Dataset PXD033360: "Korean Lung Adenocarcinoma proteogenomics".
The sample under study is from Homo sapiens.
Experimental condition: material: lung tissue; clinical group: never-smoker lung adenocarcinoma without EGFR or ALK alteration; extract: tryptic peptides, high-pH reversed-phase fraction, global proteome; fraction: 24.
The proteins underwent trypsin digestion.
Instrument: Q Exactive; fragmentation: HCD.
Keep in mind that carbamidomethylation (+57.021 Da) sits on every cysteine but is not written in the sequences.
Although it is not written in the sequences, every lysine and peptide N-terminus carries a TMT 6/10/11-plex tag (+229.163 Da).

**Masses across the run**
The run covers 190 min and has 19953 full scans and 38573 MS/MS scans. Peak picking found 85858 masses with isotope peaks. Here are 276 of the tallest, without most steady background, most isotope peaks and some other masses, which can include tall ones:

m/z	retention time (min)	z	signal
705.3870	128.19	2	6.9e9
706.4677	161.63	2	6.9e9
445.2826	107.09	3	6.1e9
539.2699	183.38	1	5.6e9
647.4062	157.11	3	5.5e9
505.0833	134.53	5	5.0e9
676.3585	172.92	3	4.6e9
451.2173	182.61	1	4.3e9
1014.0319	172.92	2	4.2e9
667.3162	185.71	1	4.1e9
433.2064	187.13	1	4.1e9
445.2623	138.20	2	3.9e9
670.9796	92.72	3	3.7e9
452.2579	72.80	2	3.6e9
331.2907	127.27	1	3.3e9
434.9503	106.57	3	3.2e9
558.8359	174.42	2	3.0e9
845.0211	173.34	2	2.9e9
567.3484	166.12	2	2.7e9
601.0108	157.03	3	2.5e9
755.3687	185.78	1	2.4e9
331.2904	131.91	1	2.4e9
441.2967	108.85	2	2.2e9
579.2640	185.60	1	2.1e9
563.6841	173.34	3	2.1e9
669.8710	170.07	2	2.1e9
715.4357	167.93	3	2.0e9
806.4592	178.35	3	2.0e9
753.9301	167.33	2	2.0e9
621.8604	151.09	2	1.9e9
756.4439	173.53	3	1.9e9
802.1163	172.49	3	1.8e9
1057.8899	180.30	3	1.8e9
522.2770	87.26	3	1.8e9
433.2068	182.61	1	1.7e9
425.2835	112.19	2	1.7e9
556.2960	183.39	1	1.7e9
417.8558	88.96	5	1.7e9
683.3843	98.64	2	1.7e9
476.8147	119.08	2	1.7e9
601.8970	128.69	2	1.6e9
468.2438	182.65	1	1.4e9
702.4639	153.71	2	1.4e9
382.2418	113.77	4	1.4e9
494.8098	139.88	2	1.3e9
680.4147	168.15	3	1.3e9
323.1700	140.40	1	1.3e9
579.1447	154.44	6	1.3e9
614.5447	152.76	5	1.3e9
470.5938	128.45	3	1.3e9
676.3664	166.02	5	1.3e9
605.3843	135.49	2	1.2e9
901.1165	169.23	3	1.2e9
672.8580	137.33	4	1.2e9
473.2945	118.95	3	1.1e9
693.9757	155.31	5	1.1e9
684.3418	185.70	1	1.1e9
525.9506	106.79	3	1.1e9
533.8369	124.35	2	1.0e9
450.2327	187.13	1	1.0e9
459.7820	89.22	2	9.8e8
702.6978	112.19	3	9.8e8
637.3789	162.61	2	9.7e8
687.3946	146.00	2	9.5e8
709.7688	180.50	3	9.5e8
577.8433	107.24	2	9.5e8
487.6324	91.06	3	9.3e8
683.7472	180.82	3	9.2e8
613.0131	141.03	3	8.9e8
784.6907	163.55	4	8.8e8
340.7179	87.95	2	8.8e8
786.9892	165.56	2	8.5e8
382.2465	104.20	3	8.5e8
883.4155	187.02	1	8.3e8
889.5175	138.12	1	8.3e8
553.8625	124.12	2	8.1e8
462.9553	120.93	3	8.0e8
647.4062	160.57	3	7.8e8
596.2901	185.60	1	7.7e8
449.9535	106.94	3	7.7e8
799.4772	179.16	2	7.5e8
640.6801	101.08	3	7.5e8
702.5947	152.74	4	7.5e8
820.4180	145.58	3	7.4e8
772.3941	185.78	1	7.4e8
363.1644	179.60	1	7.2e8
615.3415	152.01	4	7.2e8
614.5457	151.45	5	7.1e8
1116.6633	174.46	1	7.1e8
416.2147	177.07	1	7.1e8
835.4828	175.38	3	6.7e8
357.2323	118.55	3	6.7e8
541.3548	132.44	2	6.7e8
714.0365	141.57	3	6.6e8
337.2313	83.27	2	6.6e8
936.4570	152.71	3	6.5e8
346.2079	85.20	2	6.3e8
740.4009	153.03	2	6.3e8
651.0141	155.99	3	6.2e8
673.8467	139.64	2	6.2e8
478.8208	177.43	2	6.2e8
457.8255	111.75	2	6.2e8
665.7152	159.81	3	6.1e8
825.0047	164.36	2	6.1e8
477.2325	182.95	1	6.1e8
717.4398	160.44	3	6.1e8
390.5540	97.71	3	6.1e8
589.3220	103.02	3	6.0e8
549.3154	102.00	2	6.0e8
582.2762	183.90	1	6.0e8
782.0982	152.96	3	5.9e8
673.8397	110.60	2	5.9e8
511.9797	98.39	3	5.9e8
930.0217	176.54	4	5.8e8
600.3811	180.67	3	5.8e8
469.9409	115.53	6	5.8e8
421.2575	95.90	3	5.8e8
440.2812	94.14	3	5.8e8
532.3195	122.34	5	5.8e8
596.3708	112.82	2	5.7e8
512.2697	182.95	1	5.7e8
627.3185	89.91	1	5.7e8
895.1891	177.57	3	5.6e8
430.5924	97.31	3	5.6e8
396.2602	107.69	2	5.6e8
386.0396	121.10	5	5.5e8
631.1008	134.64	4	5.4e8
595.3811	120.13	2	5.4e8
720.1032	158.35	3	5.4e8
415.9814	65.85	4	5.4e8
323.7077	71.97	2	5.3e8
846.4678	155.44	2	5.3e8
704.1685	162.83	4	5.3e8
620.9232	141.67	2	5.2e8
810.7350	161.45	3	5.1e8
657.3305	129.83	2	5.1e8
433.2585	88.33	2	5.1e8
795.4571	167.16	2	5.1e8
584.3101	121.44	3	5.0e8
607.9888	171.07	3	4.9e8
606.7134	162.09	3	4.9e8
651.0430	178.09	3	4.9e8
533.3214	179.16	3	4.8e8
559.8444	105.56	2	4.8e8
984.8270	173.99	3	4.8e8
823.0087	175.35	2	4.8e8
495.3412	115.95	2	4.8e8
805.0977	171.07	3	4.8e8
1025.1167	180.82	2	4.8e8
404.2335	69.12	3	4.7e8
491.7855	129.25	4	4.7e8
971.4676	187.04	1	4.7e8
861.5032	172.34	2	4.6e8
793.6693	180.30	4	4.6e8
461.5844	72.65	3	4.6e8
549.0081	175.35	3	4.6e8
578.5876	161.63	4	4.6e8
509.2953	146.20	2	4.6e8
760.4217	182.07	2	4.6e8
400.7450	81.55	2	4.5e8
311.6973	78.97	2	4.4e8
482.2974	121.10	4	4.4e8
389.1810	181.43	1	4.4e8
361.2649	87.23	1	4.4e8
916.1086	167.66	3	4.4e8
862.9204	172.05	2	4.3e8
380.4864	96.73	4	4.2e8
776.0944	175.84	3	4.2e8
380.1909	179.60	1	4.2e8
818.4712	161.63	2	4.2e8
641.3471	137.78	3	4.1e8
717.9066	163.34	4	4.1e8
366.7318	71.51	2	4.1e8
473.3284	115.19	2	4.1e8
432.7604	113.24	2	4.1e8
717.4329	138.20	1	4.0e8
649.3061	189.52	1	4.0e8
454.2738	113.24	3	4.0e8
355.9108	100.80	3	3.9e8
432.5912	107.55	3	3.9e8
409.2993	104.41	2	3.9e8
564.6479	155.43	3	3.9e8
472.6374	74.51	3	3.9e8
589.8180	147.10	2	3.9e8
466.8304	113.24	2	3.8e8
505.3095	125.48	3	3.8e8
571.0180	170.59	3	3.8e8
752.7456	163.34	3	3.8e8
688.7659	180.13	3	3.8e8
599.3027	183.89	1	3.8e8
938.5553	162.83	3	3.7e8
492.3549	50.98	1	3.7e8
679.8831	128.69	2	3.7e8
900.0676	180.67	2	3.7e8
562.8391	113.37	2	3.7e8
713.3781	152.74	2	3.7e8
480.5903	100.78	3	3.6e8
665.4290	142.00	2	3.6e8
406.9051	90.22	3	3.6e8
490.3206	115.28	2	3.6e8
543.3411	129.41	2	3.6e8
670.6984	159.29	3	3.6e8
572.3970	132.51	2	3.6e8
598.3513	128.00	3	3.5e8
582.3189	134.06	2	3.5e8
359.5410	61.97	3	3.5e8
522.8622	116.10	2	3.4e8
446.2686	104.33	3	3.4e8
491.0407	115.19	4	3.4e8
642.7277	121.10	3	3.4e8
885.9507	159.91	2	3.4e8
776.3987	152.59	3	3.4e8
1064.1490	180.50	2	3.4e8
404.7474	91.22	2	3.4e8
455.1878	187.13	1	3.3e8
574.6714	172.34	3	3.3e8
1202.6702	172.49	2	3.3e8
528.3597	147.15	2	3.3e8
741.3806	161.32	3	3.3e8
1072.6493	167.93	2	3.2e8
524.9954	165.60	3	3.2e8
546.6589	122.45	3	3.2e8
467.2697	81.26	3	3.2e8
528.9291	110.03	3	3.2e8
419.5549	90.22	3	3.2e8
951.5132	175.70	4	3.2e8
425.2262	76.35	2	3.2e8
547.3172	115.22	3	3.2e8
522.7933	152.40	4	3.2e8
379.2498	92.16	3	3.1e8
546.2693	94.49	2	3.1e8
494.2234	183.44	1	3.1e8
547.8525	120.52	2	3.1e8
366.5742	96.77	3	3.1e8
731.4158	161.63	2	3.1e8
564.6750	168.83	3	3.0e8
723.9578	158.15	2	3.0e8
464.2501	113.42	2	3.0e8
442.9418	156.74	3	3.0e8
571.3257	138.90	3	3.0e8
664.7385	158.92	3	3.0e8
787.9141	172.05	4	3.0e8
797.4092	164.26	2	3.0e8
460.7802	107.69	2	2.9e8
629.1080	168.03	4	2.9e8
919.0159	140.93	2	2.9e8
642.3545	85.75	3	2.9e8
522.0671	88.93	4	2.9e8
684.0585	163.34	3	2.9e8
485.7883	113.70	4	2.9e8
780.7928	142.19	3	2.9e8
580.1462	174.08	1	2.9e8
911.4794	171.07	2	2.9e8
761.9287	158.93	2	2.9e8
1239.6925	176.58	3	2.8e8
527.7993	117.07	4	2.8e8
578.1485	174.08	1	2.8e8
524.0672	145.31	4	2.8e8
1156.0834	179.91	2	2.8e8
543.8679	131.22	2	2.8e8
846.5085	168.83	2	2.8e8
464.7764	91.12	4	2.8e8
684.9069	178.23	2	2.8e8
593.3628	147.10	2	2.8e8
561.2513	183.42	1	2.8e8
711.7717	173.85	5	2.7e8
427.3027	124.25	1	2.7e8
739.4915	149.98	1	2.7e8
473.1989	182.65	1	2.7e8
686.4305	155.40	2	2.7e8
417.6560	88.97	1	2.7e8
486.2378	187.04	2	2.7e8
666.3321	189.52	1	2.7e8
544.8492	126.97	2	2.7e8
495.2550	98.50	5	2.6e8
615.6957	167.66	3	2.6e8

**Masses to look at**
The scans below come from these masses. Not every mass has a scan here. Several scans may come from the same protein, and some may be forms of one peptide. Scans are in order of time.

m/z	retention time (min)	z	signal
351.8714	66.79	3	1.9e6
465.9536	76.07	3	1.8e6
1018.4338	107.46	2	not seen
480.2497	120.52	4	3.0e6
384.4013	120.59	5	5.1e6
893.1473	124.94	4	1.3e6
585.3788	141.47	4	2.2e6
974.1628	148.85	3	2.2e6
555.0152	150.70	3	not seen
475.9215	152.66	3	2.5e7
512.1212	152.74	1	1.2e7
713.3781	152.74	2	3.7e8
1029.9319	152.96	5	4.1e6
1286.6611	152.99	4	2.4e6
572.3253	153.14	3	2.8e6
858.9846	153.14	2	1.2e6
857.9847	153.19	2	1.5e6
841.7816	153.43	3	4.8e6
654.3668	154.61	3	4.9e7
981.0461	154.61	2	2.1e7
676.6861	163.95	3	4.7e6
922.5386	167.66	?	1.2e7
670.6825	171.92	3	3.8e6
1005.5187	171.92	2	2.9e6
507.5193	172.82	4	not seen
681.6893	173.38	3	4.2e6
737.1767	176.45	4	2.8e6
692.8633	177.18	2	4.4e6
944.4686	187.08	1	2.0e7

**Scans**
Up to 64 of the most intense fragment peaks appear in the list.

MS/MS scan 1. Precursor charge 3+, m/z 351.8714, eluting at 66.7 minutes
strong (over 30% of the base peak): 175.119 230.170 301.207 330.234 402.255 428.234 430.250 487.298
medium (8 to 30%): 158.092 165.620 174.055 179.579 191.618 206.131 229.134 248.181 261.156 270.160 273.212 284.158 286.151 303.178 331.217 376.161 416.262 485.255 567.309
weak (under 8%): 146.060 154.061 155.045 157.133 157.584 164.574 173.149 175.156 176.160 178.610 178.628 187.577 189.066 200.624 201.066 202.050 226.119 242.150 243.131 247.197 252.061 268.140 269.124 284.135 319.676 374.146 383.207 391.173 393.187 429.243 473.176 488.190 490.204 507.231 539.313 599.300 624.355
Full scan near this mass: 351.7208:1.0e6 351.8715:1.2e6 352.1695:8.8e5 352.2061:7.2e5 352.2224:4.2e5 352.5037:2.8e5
Assigned peaks: 175.119: y1, 303.178: y2, 416.262: y3, 487.298: y4, 624.355: y5, 301.207: b1, 430.250: b2, 567.309: b3, 284.158: b3 2+, 319.676: b4 2+, 158.092: y1-NH3, 286.151: y2-NH3, 273.212: a1, 402.255: a2, 539.313: a3, 242.150: LQ internal, 230.170: whole tag
Possible sequences: {"AEHALQR": 0.99}

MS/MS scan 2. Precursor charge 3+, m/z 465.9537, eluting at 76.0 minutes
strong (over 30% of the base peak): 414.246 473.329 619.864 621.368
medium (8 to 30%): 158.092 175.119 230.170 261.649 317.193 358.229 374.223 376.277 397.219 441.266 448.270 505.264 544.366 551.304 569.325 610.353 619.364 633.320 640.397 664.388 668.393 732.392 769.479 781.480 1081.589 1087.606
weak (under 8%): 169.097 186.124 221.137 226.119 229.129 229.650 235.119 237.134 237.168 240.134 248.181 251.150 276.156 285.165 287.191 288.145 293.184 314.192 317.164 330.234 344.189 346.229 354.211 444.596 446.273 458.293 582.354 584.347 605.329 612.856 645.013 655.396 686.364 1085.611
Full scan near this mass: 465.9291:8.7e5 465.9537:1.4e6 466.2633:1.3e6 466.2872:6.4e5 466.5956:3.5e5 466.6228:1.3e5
Assigned peaks: 376.277: y1, 473.329: y2, 237.168: y2 2+, 544.366: y3, 769.479: y5, 287.191: b1, 374.223: b2, 314.192: b4 2+, 655.396: y4-NH3, 610.353: b4-NH3, 346.229: a2, 230.170: whole tag
Possible sequences: {"GSPRPQAPK": 0.99}
Probable second peptide in the scan: QM[+15.9949]QVLHPAAR (3+), giving 175.119: y1, 317.193: y3, 414.246: y4, 505.264: b2, 551.304: y5, 633.320: b3, 664.388: y6, 732.392: b4

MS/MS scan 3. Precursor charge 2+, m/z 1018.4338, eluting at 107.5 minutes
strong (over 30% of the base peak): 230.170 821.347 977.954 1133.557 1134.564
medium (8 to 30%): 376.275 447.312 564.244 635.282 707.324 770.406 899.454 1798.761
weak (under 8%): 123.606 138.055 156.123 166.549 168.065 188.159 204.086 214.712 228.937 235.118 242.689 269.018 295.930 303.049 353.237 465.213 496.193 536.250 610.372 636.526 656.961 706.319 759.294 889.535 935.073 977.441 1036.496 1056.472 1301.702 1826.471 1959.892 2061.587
Assigned peaks: no ion series assigned
Possible sequences: no peptide assigned

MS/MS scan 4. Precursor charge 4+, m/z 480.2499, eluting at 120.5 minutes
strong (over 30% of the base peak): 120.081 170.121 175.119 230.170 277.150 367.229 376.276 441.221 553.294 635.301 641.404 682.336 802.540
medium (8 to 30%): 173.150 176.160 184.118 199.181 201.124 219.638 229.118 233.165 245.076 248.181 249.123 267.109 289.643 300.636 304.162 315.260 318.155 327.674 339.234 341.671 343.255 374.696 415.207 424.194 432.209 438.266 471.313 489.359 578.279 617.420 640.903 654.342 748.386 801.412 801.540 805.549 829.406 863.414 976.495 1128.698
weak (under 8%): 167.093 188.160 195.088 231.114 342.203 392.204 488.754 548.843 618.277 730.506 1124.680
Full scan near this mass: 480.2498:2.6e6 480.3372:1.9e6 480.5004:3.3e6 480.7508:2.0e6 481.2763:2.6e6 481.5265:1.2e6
Assigned peaks: 175.119: y1, 304.162: y2, 441.221: y3, 578.279: y4, 289.643: y4 2+, 635.301: y5, 318.155: y5 2+, 748.386: y6, 374.696: y6 2+, 863.414: y7, 432.209: y7 2+, 976.495: y8, 488.754: y8 2+, 367.229: b1, 184.118: b1 2+, 438.266: b2, 219.638: b2 2+, 553.294: b3, 277.150: b3 2+, 682.336: b4, 341.671: b4 2+, 829.406: b5, 415.207: b5 2+, 424.194: y3-NH3, 618.277: y5-NH3, 339.234: a1, 654.342: a4, 801.412: a5, 167.093: GH-CO internal, 195.088: GH internal, 201.124: LD-CO internal, 229.118: LD internal, 245.076: DE internal, 267.109: HE internal, 342.203: LLD internal, 120.081: Imm-F, 230.170: whole tag
Possible sequences: {"HADEFLLDLGHHER": 0.99}

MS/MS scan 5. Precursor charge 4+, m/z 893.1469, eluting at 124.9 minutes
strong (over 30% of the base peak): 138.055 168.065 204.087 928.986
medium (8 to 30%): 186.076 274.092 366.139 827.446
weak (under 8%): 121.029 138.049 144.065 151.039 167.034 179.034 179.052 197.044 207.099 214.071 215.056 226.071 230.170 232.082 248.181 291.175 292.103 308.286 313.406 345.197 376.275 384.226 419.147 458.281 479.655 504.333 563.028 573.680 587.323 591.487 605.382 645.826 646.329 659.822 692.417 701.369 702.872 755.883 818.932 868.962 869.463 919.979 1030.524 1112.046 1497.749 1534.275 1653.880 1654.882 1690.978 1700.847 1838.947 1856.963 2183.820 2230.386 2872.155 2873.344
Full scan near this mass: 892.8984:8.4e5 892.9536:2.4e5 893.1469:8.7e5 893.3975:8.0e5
Assigned peaks: 376.275: y1, 504.333: y2, 605.382: y3, 692.417: y4, 345.197: b1, 458.281: b2, 587.323: b3, 701.369: b4, 138.055: oxonium HexNAc fragment, 144.065: oxonium HexNAc fragment, 168.065: oxonium HexNAc-2H2O, 186.076: oxonium HexNAc-H2O, 204.087: oxonium HexNAc, 274.092: oxonium NeuAc-H2O, 292.103: oxonium NeuAc, 366.139: oxonium HexHexNAc, 827.446: Y0 2+, 928.986: Y1 2+, 1030.524: Y2 2+, 1653.880: Y0, 1856.963: Y1, 230.170: whole tag, 1654.882: Y0 iso1
Possible sequences: {"DIENFN[+1913.6770]STQK via the M+2 peak": 0.90}

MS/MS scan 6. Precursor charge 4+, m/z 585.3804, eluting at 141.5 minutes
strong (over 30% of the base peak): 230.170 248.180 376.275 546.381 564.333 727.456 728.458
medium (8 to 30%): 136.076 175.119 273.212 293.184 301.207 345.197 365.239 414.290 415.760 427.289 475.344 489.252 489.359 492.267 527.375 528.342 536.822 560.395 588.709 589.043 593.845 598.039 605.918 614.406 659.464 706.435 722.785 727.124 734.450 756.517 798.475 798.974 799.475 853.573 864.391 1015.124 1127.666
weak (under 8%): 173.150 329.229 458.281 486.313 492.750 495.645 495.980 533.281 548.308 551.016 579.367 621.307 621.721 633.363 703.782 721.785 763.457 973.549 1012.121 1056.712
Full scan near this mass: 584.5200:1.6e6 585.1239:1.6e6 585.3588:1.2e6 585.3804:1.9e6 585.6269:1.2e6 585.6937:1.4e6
Assigned peaks: 376.275: y1, 475.344: y2, 546.381: y3, 659.464: y4, 756.517: y5, 853.573: y6, 427.289: y6 2+, 605.918: y7 2+, 301.207: b1, 414.290: b2, 527.375: b3, 614.406: b4, 1127.666: b8, 564.333: b8 2+, 495.645: b9 3+, 598.039: b12 3+, 621.721: b13 3+, 734.450: b9-NH3 2+, 273.212: a1, 230.170: whole tag, 495.980: b9 3+ iso1
Possible sequences: {"AILSIREDKPPLAVK via the M+1 peak": 0.90}

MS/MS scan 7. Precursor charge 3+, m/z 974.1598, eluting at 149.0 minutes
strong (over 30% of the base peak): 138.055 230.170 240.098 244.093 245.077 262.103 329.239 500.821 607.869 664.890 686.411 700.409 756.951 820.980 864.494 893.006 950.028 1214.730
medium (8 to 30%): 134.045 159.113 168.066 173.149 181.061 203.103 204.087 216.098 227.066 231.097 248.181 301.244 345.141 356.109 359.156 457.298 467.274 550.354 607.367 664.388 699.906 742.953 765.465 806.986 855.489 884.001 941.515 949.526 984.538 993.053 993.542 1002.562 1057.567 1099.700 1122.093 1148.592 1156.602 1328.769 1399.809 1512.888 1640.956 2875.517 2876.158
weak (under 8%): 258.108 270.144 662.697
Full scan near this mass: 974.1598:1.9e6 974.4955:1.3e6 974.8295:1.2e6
Assigned peaks: 134.045: y1, 262.103: y2, 329.239: b1, 457.298: b2, 500.821: b4 2+, 1099.700: b5, 550.354: b5 2+, 1214.730: b6, 607.869: b6 2+, 1328.769: b7, 664.890: b7 2+, 1399.809: b8, 700.409: b8 2+, 1512.888: b9, 756.951: b9 2+, 1640.956: b10, 820.980: b10 2+, 864.494: b11 2+, 893.006: b12 2+, 950.028: b13 2+, 993.542: b14 2+, 1057.567: b15 2+, 1122.093: b16 2+, 244.093: y2-H2O, 245.077: y2-NH3, 855.489: b11-H2O 2+, 884.001: b12-H2O 2+, 941.515: b13-NH3 2+, 984.538: b14-H2O 2+, 1156.602: b17-H2O 2+, 301.244: a1, 203.103: TE-CO internal, 216.098: QS internal, 231.097: TE internal, 240.098: QE-H2O internal, 258.108: QE internal, 345.141: SQE internal, 359.156: TEQ internal, 230.170: whole tag
Possible sequences: {"VQWKVDNALQSGNSQESVTEQD": 0.99}

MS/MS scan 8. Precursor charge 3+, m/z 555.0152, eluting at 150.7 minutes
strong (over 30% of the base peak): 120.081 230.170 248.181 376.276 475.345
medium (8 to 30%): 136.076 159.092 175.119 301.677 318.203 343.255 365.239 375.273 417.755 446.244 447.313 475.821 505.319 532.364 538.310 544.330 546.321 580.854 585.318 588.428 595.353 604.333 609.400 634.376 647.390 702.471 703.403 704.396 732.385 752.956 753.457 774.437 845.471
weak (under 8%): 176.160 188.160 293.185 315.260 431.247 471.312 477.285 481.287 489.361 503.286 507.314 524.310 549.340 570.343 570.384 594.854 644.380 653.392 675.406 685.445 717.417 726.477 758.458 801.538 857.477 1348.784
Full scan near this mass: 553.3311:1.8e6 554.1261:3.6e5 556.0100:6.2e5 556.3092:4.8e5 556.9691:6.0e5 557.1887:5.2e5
Assigned peaks: 376.276: y1, 475.345: y2, 588.428: y3, 702.471: y4, 801.538: y5, 609.400: y8 2+, 446.244: b2, 301.677: b3 2+, 481.287: b6 2+, 538.310: b7 2+, 594.854: b8 2+, 644.380: b9 2+, 685.445: y4-NH3, 585.318: b3-NH3, 732.385: b4-NH3, 845.471: b5-NH3, 549.340: prec-NH3 3+, 120.081: Imm-F, 230.170: whole tag
Possible sequences: {"TDRFLVNLVK": 0.99}

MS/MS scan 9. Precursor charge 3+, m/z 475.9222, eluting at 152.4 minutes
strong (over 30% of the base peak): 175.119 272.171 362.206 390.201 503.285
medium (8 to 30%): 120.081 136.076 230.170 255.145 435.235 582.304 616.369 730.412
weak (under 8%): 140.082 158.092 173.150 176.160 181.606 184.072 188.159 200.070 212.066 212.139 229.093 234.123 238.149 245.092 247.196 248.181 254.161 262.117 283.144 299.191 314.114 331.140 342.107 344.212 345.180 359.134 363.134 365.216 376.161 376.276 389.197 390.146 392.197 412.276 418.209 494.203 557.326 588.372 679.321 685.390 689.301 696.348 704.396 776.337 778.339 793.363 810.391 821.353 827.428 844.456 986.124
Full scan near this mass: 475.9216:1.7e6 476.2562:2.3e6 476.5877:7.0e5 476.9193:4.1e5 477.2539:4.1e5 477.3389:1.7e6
Assigned peaks: 175.119: y1, 272.171: y2, 435.235: y3, 582.304: y4, 696.348: y5, 810.391: y6, 390.201: b1, 503.285: b2, 616.369: b3, 730.412: b4, 844.456: b5, 158.092: y1-NH3, 254.161: y2-H2O, 255.145: y2-NH3, 418.209: y3-NH3, 283.144: y4-NH3 2+, 679.321: y5-NH3, 793.363: y6-NH3, 827.428: b5-NH3, 362.206: a1, 588.372: a3, 229.093: NN internal, 234.123: NF-CO internal, 262.117: NF internal, 376.161: NNF internal, 120.081: Imm-F, 136.076: Imm-Y, 230.170: whole tag
Possible sequences: {"CLLNNFYPR": 0.99}

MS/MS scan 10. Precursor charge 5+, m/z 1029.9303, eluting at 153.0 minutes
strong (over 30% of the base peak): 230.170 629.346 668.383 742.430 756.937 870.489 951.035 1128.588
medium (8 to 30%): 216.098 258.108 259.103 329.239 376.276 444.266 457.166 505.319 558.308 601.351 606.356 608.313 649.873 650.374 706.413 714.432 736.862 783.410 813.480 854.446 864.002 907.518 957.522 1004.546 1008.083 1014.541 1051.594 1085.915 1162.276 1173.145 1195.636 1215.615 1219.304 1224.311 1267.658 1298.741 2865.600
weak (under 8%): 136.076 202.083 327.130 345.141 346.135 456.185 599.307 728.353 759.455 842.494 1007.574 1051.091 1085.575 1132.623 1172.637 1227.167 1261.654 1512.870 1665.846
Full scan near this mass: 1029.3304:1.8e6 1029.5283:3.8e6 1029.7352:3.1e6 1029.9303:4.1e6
Assigned peaks: 376.276: y1, 505.319: y2, 668.383: y3, 783.410: y4, 854.446: y5, 606.356: y6 2+, 1298.741: y7, 649.873: y7 2+, 706.413: y8 2+, 1512.870: y9, 756.937: y9 2+, 813.480: y10 2+, 864.002: y11 2+, 907.518: y12 2+, 951.035: y13 2+, 1007.574: y14 2+, 1051.091: y15 2+, 1132.623: y16 2+, 1004.546: y21 3+, 1085.575: y23 3+, 1162.276: y25 3+, 1224.311: y27 3+, 329.239: b1, 444.266: b2, 558.308: b3, 629.346: b4, 742.430: b5, 870.489: b6, 957.522: b7, 1014.541: b8, 1128.588: b9, 1215.615: b10, 650.374: y3-H2O, 601.351: a4, 714.432: a5, 842.494: a6, 202.083: NS internal, 216.098: QS internal, 258.108: QE internal, 259.103: SGN internal, 327.130: SQE-H2O internal, 345.141: SQE internal, 346.135: SGNS internal, 136.076: Imm-Y, 230.170: whole tag, 1008.083: y14 2+ iso1, 1051.594: y15 2+ iso1, 1085.915: y23 3+ iso1
Possible sequences: {"VDNALQSGNSQESVTEQDSKDSTYSLSSTLTLSKADYEK via the M+3 peak": 0.85, "VDNALQSGNSQESVTEQ[+0.9840]DSKDSTYSLSSTLTLSKADYEK via the M+2 peak": 0.15}
Deamidation and a 13C precursor both add about 1 Da.

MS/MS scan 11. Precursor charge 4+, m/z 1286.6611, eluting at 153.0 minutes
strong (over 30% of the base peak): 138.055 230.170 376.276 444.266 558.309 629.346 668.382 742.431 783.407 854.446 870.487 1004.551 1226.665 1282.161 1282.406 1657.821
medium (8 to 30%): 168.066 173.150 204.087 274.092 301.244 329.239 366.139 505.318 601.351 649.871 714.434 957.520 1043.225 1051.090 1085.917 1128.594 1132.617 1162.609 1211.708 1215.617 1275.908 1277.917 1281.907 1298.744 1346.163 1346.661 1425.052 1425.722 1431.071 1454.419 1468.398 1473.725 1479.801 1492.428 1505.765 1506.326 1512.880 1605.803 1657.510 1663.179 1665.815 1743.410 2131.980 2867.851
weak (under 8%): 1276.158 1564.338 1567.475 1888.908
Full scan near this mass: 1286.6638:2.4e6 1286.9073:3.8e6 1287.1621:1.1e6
Assigned peaks: 376.276: y1, 505.318: y2, 668.382: y3, 783.407: y4, 854.446: y5, 1211.708: y6, 1298.744: y7, 649.871: y7 2+, 1512.880: y9, 1051.090: y15 2+, 1132.617: y16 2+, 1226.665: y18 2+, 1506.326: y21 2+, 1004.551: y21 3+, 1425.052: y33 3+, 329.239: b1, 444.266: b2, 558.309: b3, 629.346: b4, 742.431: b5, 870.487: b6, 957.520: b7, 1128.594: b9, 1215.617: b10, 1888.908: b16, 2131.980: b18, 1346.163: b21 2+, 1492.428: b36 3+, 301.244: a1, 601.351: a4, 714.434: a5, 1281.907: prec-H2O 4+, 1282.161: prec-NH3 4+, 230.170: whole tag, 1282.406: prec-NH3 4+ iso1, 1346.661: b21 2+ iso1
Possible sequences: {"VDNALQSGNSQESVTEQDSKDSTYSLSSTLTLSKADYEK via the M+1 peak": 0.80}

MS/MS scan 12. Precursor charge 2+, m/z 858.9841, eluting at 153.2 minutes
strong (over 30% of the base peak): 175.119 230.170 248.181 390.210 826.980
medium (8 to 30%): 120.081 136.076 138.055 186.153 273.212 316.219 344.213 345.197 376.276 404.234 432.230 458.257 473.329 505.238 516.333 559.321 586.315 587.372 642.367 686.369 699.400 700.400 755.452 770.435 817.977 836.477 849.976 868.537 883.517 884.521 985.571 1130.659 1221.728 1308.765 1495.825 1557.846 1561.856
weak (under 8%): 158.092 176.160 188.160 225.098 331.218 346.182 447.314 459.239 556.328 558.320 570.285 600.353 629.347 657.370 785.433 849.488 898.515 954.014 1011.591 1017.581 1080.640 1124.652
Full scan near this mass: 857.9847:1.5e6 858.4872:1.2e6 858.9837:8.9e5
Assigned peaks: 175.119: y1, 390.210: y3, 505.238: y4, 344.213: b1, 458.257: b2, 586.315: b3, 699.400: b4, 770.435: b5, 883.517: b6, 158.092: y1-NH3, 556.328: y10-H2O 2+, 316.219: a1, 558.320: a3, 230.170: whole tag, 559.321: a3 iso1, 700.400: b4 iso1, 884.521: b6 iso1
Possible sequences: {"NNQLALTLIDTNR via the M+2 peak": 0.90}

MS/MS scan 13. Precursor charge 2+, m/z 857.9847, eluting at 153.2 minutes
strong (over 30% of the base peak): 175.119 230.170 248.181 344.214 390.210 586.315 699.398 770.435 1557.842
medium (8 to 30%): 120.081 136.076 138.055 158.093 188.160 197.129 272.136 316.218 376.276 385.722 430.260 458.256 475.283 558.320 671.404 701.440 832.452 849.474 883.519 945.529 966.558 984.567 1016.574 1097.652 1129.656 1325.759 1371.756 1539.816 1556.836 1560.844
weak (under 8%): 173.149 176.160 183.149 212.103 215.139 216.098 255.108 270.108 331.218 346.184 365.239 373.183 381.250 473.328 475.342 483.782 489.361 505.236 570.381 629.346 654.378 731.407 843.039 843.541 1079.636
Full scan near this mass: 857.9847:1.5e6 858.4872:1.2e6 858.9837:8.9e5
Assigned peaks: 175.119: y1, 390.210: y3, 505.236: y4, 731.407: y6, 832.452: y7, 945.529: y8, 1016.574: y9, 1129.656: y10, 1371.756: y12, 344.214: b1, 458.256: b2, 586.315: b3, 699.398: b4, 770.435: b5, 883.519: b6, 984.567: b7, 1097.652: b8, 1325.759: b10, 158.093: y1-NH3, 272.136: y2-NH3, 373.183: y3-NH3, 966.558: b7-H2O, 1079.636: b8-H2O, 316.218: a1, 430.260: a2, 558.320: a3, 671.404: a4, 849.474: prec-NH3 2+, 197.129: LT-H2O internal, 215.139: LT internal, 216.098: TN internal, 230.170: whole tag
Possible sequences: {"NNQLALTLIDTNR": 0.99}

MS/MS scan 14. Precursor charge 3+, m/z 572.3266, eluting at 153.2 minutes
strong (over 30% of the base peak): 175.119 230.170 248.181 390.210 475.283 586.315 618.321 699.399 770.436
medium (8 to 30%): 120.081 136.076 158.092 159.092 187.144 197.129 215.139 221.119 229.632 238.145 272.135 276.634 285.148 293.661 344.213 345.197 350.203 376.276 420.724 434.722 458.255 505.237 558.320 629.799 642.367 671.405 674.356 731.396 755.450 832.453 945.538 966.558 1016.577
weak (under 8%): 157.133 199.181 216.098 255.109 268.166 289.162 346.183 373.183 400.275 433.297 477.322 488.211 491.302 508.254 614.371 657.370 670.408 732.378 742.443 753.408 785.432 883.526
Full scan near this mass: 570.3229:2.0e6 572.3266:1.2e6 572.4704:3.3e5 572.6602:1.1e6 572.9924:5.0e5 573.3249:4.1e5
Same neutral mass as scan 13, at another charge and at about the same time. Shared peaks include that scan's b5, b6, y1, y3, y4, y7, y8 and y9.
Assigned peaks: 175.119: y1, 289.162: y2, 390.210: y3, 505.237: y4, 618.321: y5, 832.453: y7, 945.538: y8, 1016.577: y9, 344.213: b1, 458.255: b2, 586.315: b3, 699.399: b4, 770.436: b5, 883.526: b6, 158.092: y1-NH3, 272.135: y2-NH3, 373.183: y3-NH3, 488.211: y4-NH3, 753.408: b5-NH3, 966.558: b7-H2O, 558.320: a3, 671.405: a4, 742.443: a5, 187.144: LT-CO internal, 197.129: LT-H2O internal, 215.139: LT internal, 216.098: TN internal, 230.170: whole tag
Possible sequences: {"NNQLALTLIDTNR": 0.99}

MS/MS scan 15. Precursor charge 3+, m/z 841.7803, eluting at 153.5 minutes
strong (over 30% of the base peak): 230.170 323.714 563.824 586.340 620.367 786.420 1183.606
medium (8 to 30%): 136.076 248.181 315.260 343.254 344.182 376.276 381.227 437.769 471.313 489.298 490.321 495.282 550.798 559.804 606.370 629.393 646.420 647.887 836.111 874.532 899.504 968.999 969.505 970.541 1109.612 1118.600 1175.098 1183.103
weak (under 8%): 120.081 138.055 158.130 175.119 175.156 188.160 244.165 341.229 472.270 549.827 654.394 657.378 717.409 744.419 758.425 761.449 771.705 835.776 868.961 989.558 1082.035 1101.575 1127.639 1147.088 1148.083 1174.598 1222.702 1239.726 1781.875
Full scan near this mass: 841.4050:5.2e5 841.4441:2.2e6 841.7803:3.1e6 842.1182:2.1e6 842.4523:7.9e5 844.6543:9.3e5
Assigned peaks: 175.119: y1, 646.420: y3, 323.714: y3 2+, 761.449: y4, 381.227: y4 2+, 874.532: y5, 437.769: y5 2+, 343.254: b1, 471.313: b2, 758.425: b5, 1175.098: b17 2+, 629.393: y3-NH3, 744.419: y4-NH3, 549.827: y7-NH3 2+, 1082.035: y17-H2O 2+, 315.260: a1, 835.776: prec-H2O 3+, 230.170: whole tag, 836.111: prec-H2O 3+ iso1
Possible sequences: {"LQP[+15.9949]SSTSESMDQLLN[+0.9840]KNR": 0.35, "LQPSSTSESM[+15.9949]DQLLN[+0.9840]KNR": 0.20}
Localization is not certain.

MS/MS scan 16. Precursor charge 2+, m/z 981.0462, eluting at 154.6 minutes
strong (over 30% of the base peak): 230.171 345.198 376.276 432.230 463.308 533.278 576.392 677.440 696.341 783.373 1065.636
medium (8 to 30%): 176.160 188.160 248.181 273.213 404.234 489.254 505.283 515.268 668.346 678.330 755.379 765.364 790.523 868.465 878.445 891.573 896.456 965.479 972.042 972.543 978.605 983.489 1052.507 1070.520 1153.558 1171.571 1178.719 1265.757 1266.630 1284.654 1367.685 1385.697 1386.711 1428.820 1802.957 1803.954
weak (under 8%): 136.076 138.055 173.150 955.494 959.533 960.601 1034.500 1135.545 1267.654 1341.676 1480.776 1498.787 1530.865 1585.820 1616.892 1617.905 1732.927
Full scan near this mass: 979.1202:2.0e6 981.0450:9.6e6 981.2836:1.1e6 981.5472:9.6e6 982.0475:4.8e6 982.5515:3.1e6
Assigned peaks: 376.276: y1, 463.308: y2, 576.392: y3, 677.440: y4, 790.523: y5, 891.573: y6, 978.605: y7, 1065.636: y8, 1178.719: y9, 1265.757: y10, 1428.820: y11, 1616.892: y13, 345.198: b1, 432.230: b2, 533.278: b3, 696.341: b4, 783.373: b5, 896.456: b6, 983.489: b7, 1070.520: b8, 1171.571: b9, 1284.654: b10, 1385.697: b11, 1498.787: b12, 1585.820: b13, 960.601: y7-H2O, 515.268: b3-H2O, 678.330: b4-H2O, 765.364: b5-H2O, 878.445: b6-H2O, 965.479: b7-H2O, 1052.507: b8-H2O, 1153.558: b9-H2O, 1367.685: b11-H2O, 1480.776: b12-H2O, 404.234: a2, 505.283: a3, 668.346: a4, 755.379: a5, 868.465: a6, 955.494: a7, 972.042: prec-H2O 2+, 972.543: prec-NH3 2+, 136.076: Imm-Y, 230.171: whole tag, 1386.711: b11 iso1, 1617.905: y13 iso1
Possible sequences: {"DSTYSLSSTLTLSK": 0.99}

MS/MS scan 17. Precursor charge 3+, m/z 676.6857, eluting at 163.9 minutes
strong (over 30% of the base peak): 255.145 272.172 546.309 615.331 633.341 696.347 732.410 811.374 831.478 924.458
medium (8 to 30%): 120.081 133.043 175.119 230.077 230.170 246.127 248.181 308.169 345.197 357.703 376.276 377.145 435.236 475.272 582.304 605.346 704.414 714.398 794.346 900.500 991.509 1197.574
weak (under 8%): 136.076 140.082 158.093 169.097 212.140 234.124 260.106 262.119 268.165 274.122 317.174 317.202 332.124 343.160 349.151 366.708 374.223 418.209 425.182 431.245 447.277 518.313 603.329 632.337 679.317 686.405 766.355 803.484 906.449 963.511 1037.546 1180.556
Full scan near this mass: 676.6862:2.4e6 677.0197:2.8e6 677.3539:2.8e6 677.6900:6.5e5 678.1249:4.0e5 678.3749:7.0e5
Compared with scan 9, this peptide measures about 602.29 Da heavier. The peaks in common include scan 9's y1, y2, y3, y4 and y5.
Assigned peaks: 175.119: y1, 272.172: y2, 435.236: y3, 582.304: y4, 696.347: y5, 811.374: y6, 924.458: y7, 1037.546: y8, 1197.574: y9, 317.202: b1, 374.223: b2, 475.272: b3, 546.309: b4, 633.341: b5, 732.410: b6, 831.478: b7, 991.509: b8, 158.093: y1-NH3, 255.145: y2-NH3, 418.209: y3-NH3, 679.317: y5-NH3, 794.346: y6-NH3, 1180.556: y9-NH3, 615.331: b5-H2O, 714.398: b6-H2O, 447.277: a3, 518.313: a4, 605.346: a5, 704.414: a6, 803.484: a7, 963.511: a8, 230.077: N[+0.9840]N internal, 234.124: NF-CO internal, 246.127: CL-CO internal, 260.106: VC internal, 262.119: NF internal, 274.122: CL internal, 343.160: LN[+0.9840]N internal, 377.145: N[+0.9840]NF internal, 425.182: NFY internal, 120.081: Imm-F, 133.043: Imm-C(cam), 136.076: Imm-Y, 230.170: whole tag
Possible sequences: {"SGTASVVCLLN[+0.9840]NFYPR": 0.99}

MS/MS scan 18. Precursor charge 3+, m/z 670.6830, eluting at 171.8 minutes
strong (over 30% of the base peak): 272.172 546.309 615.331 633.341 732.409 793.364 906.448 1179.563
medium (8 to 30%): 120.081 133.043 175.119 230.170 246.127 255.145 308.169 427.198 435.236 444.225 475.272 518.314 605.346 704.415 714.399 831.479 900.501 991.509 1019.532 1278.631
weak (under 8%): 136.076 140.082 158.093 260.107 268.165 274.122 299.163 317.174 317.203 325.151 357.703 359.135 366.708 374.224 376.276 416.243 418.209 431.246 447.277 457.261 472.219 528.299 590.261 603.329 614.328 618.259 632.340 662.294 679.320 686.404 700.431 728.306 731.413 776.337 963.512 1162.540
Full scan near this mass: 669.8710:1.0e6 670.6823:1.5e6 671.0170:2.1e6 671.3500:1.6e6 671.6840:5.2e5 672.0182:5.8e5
Compared with scan 17, the neutral mass is about 18.01 Da lighter. The peaks in common include that scan's b4, b5, b6, b7, b8, y1, y2 and y3. Shifted by that mass: that scan's y6 to 793.364, y7 to 906.448, y8 to 1019.532, y9 to 1179.563.
Assigned peaks: 175.119: y1, 272.172: y2, 435.236: y3, 679.320: y5, 793.364: y6, 906.448: y7, 1019.532: y8, 1179.563: y9, 1278.631: y10, 317.203: b1, 374.224: b2, 475.272: b3, 546.309: b4, 633.341: b5, 732.409: b6, 831.479: b7, 991.509: b8, 158.093: y1-NH3, 255.145: y2-NH3, 418.209: y3-NH3, 662.294: y5-NH3, 776.337: y6-NH3, 1162.540: y9-NH3, 457.261: b3-H2O, 528.299: b4-H2O, 615.331: b5-H2O, 714.399: b6-H2O, 447.277: a3, 518.314: a4, 605.346: a5, 704.415: a6, 963.512: a8, 246.127: CL-CO internal, 260.107: VC internal, 274.122: CL internal, 325.151: LNN[-17.0265] internal, 359.135: NN[-17.0265]F internal, 472.219: LNN[-17.0265]F internal, 120.081: Imm-F, 133.043: Imm-C(cam), 136.076: Imm-Y, 230.170: whole tag
Possible sequences: {"SGTASVVCLLNN[-17.0265]FYPR": 0.70}

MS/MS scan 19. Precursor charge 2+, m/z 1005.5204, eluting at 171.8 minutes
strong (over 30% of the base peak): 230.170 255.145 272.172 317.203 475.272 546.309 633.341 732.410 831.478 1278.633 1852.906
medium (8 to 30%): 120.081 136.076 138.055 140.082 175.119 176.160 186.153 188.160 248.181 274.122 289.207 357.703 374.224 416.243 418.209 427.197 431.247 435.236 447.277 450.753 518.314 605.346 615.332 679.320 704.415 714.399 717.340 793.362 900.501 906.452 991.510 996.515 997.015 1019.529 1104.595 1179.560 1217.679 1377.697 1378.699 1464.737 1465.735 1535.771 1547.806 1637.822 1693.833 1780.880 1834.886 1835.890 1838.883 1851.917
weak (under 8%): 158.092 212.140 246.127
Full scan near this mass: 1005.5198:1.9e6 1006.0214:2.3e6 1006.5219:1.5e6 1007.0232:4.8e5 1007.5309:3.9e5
Compared with scan 17, the neutral mass is about 18.01 Da lighter. Shared peaks include scan 17's b4, b5, b6, b7, b8, y1, y2 and y3. Moved by the same mass: scan 17's y6 to 793.362, y7 to 906.452, y8 to 1019.529, y9 to 1179.560.
Assigned peaks: 175.119: y1, 272.172: y2, 435.236: y3, 679.320: y5, 793.362: y6, 906.452: y7, 1019.529: y8, 1179.560: y9, 1278.633: y10, 1377.697: y11, 1464.737: y12, 1535.771: y13, 1693.833: y15, 317.203: b1, 374.224: b2, 475.272: b3, 546.309: b4, 633.341: b5, 732.410: b6, 831.478: b7, 991.510: b8, 1104.595: b9, 1217.679: b10, 158.092: y1-NH3, 255.145: y2-NH3, 418.209: y3-NH3, 615.332: b5-H2O, 714.399: b6-H2O, 289.207: a1, 447.277: a3, 518.314: a4, 605.346: a5, 704.415: a6, 996.515: prec-H2O 2+, 997.015: prec-NH3 2+, 246.127: CL-CO internal, 274.122: CL internal, 120.081: Imm-F, 136.076: Imm-Y, 230.170: whole tag, 1378.699: y11 iso1, 1465.735: y12 iso1
Possible sequences: {"SGTASVVCLLNN[-17.0265]FYPR": 0.60, "SGTASVVCLLN[-17.0265]NFYPR": 0.15}
Localization is not certain.

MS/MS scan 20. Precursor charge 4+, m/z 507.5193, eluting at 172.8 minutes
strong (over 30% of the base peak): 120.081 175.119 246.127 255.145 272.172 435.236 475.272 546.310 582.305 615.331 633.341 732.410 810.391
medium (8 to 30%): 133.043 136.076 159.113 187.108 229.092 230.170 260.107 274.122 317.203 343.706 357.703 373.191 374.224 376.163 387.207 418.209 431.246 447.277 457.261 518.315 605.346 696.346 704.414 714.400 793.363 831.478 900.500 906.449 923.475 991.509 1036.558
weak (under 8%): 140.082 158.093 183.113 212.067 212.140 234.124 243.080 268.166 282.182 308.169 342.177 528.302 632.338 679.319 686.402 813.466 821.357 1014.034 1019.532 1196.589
Compared with scan 17, the neutral mass is about 0.99 Da lighter. Shared peaks include that scan's b6, b7, b8, y1, y2, y3, y4 and y5. Moved by the same mass: that scan's y6 to 810.391, y7 to 923.475, y8 to 1036.558, y9 to 1196.589.
Assigned peaks: 175.119: y1, 272.172: y2, 435.236: y3, 582.305: y4, 696.346: y5, 810.391: y6, 923.475: y7, 1036.558: y8, 1196.589: y9, 317.203: b1, 374.224: b2, 475.272: b3, 546.310: b4, 633.341: b5, 732.410: b6, 831.478: b7, 991.509: b8, 158.093: y1-NH3, 255.145: y2-NH3, 418.209: y3-NH3, 679.319: y5-NH3, 793.363: y6-NH3, 906.449: y7-NH3, 1019.532: y8-NH3, 457.261: b3-H2O, 528.302: b4-H2O, 615.331: b5-H2O, 714.400: b6-H2O, 813.466: b7-H2O, 447.277: a3, 518.315: a4, 605.346: a5, 704.414: a6, 1014.034: prec 2+, 159.113: SV-CO internal, 187.108: SV internal, 229.092: NN internal, 246.127: CL-CO internal, 260.107: VC internal, 274.122: CL internal, 342.177: LNN internal, 373.191: VCL internal, 376.163: NNF internal, 387.207: CLL internal, 120.081: Imm-F, 133.043: Imm-C(cam), 136.076: Imm-Y, 230.170: whole tag
Possible sequences: {"SGTASVVCLLNNFYPR": 0.99}

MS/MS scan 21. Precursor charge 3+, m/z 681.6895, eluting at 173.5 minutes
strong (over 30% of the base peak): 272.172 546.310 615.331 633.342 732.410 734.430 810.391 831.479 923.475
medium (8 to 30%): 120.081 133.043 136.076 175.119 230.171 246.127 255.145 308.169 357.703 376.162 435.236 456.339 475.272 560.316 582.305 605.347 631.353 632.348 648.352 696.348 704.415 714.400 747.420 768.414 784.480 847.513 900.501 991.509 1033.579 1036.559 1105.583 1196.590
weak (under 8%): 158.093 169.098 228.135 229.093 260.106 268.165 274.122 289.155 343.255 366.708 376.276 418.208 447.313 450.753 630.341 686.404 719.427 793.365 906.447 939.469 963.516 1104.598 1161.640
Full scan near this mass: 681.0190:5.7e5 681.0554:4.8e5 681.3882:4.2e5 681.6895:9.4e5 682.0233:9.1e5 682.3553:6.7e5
Assigned peaks: no ion series assigned
Possible sequences: unassigned

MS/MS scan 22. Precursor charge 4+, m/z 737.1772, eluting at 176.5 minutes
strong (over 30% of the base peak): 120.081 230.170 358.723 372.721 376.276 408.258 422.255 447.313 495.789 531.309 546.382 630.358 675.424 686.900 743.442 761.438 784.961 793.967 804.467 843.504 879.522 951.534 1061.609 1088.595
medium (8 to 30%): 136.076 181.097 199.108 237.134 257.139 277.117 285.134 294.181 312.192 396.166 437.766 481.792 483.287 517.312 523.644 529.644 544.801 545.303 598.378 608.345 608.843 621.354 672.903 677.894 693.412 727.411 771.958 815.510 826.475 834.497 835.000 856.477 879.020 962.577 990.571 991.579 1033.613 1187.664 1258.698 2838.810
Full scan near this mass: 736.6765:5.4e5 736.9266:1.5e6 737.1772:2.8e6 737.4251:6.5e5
Assigned peaks: 376.276: y1, 447.313: y2, 546.382: y3, 675.424: y4, 804.467: y5, 951.534: y6, 1088.595: y7, 544.801: y7 2+, 1187.664: y8, 1258.698: y9, 372.721: b4 2+, 843.504: b5, 422.255: b5 2+, 990.571: b6, 495.789: b6 2+, 1061.609: b7, 531.309: b7 2+, 630.358: b9 2+, 686.900: b10 2+, 743.442: b11 2+, 793.967: b12 2+, 879.020: b14 2+, 483.287: b2-NH3, 727.411: b4-NH3, 826.475: b5-NH3, 621.354: b9-H2O 2+, 677.894: b10-H2O 2+, 784.961: b12-H2O 2+, 834.497: b13-H2O 2+, 815.510: a5, 962.577: a6, 1033.613: a7, 181.097: PT-H2O internal, 199.108: PT internal, 237.134: VH internal, 257.139: HF-CO internal, 277.117: FE internal, 285.134: HF internal, 294.181: PTL-H2O internal, 312.192: PTL internal, 120.081: Imm-F, 230.170: whole tag, 545.303: y7 2+ iso1, 835.000: b13-H2O 2+ iso1, 879.522: b14 2+ iso1, 991.579: b6 iso1
Possible sequences: {"RNPFVFAPTLLTVAVHFEEVAK via the M+2 peak": 0.99}

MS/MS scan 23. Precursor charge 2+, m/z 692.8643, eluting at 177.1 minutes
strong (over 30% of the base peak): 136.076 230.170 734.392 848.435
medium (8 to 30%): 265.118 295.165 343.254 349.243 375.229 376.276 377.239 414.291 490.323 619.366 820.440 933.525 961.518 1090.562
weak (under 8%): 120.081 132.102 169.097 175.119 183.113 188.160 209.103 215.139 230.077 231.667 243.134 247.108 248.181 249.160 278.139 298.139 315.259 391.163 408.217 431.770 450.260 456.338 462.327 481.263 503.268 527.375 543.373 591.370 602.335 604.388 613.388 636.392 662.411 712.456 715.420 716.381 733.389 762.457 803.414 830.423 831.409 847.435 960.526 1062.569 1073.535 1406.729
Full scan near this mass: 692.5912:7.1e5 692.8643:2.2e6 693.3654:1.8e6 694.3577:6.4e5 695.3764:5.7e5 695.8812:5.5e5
Assigned peaks: 132.102: y1, 295.165: y2, 377.239: b1, 490.323: b2, 619.366: b3, 734.392: b4, 848.435: b5, 961.518: b6, 1090.562: b7, 716.381: b4-H2O, 830.423: b5-H2O, 831.409: b5-NH3, 1073.535: b7-NH3, 349.243: a1, 462.327: a2, 591.370: a3, 820.440: a5, 933.525: a6, 1062.569: a7, 215.139: IE-CO internal, 230.077: DN internal, 243.134: IE internal, 120.081: Imm-F, 136.076: Imm-Y, 230.170: whole tag
Possible sequences: {"FIEDNIEYI": 0.99}

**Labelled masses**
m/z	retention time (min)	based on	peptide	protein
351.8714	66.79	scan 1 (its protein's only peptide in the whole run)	AEHALQR	EXTL2 (rests on one peptide)
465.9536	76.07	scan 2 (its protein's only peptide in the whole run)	GSPRPQAPK	NOLC1 (rests on one peptide)
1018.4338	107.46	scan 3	unlabelled	-
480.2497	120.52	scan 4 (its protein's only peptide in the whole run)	HADEFLLDLGHHER	FUT8 (rests on one peptide)
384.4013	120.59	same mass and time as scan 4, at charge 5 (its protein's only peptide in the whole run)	HADEFLLDLGHHER	FUT8 (rests on one peptide)
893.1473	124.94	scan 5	DIENFN[+1913.6770]STQK via the M+2 peak	AFM
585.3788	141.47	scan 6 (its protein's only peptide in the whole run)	AILSIREDKPPLAVK via the M+1 peak	PLXND1 (rests on one peptide)
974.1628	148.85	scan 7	VQWKVDNALQSGNSQESVTEQD	Immunoglobulin kappa light chain (P0DOX7) (or a close relative)
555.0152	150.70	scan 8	TDRFLVNLVK	AFM
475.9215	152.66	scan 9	CLLNNFYPR	Immunoglobulin kappa light chain (P0DOX7) (or a close relative)
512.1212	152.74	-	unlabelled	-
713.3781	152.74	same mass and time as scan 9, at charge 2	CLLNNFYPR	Immunoglobulin kappa light chain (P0DOX7) (or a close relative)
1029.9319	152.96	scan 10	VDNALQSGNSQESVTEQDSKDSTYSLSSTLTLSKADYEK via the M+3 peak	Immunoglobulin kappa light chain (P0DOX7) (or a close relative)
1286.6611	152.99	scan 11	VDNALQSGNSQESVTEQDSKDSTYSLSSTLTLSKADYEK via the M+1 peak (uncertain)	Immunoglobulin kappa light chain (P0DOX7) (or a close relative), if the peptide is right
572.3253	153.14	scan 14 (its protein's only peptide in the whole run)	NNQLALTLIDTNR	ERBB2 (rests on one peptide)
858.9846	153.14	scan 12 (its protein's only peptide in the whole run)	NNQLALTLIDTNR via the M+2 peak	ERBB2 (rests on one peptide)
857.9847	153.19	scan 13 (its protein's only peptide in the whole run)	NNQLALTLIDTNR	ERBB2 (rests on one peptide)
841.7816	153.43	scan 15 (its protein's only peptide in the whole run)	LQP[+15.9949]SSTSESMDQLLN[+0.9840]KNR (only a guess)	ATXN2, if the peptide is right (rests on one peptide)
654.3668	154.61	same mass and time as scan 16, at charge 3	DSTYSLSSTLTLSK	Immunoglobulin kappa light chain (P0DOX7) (or a close relative)
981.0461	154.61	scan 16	DSTYSLSSTLTLSK	Immunoglobulin kappa light chain (P0DOX7) (or a close relative)
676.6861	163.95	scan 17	SGTASVVCLLN[+0.9840]NFYPR	Immunoglobulin kappa light chain (P0DOX7) (or a close relative)
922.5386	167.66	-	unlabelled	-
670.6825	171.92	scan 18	SGTASVVCLLNN[-17.0265]FYPR (uncertain)	Immunoglobulin kappa light chain (P0DOX7) (or a close relative), if the peptide is right
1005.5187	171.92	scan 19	SGTASVVCLLNN[-17.0265]FYPR (uncertain)	Immunoglobulin kappa light chain (P0DOX7) (or a close relative), if the peptide is right
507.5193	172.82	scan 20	SGTASVVCLLNNFYPR	Immunoglobulin kappa light chain (P0DOX7) (or a close relative)
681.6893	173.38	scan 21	unlabelled	-
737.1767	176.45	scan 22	RNPFVFAPTLLTVAVHFEEVAK via the M+2 peak	AFM
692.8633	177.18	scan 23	FIEDNIEYI	AFM
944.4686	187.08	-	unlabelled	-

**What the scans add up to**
- Scans 5, 8, 22 and 23: 4 peptides of Afamin (AFM, P43652). These scans cover residues 28-46, 169-190 and 547-556 of its 599 residues.
- Scans 7, 9, 10, 16, 17 and 20: 5 peptides of Immunoglobulin kappa light chain (P0DOX7). These scans cover residues 127-142 and 146-188 of its 214 residues. Each could also come from a close relative. Scans 11, 18 and 19 may belong here too.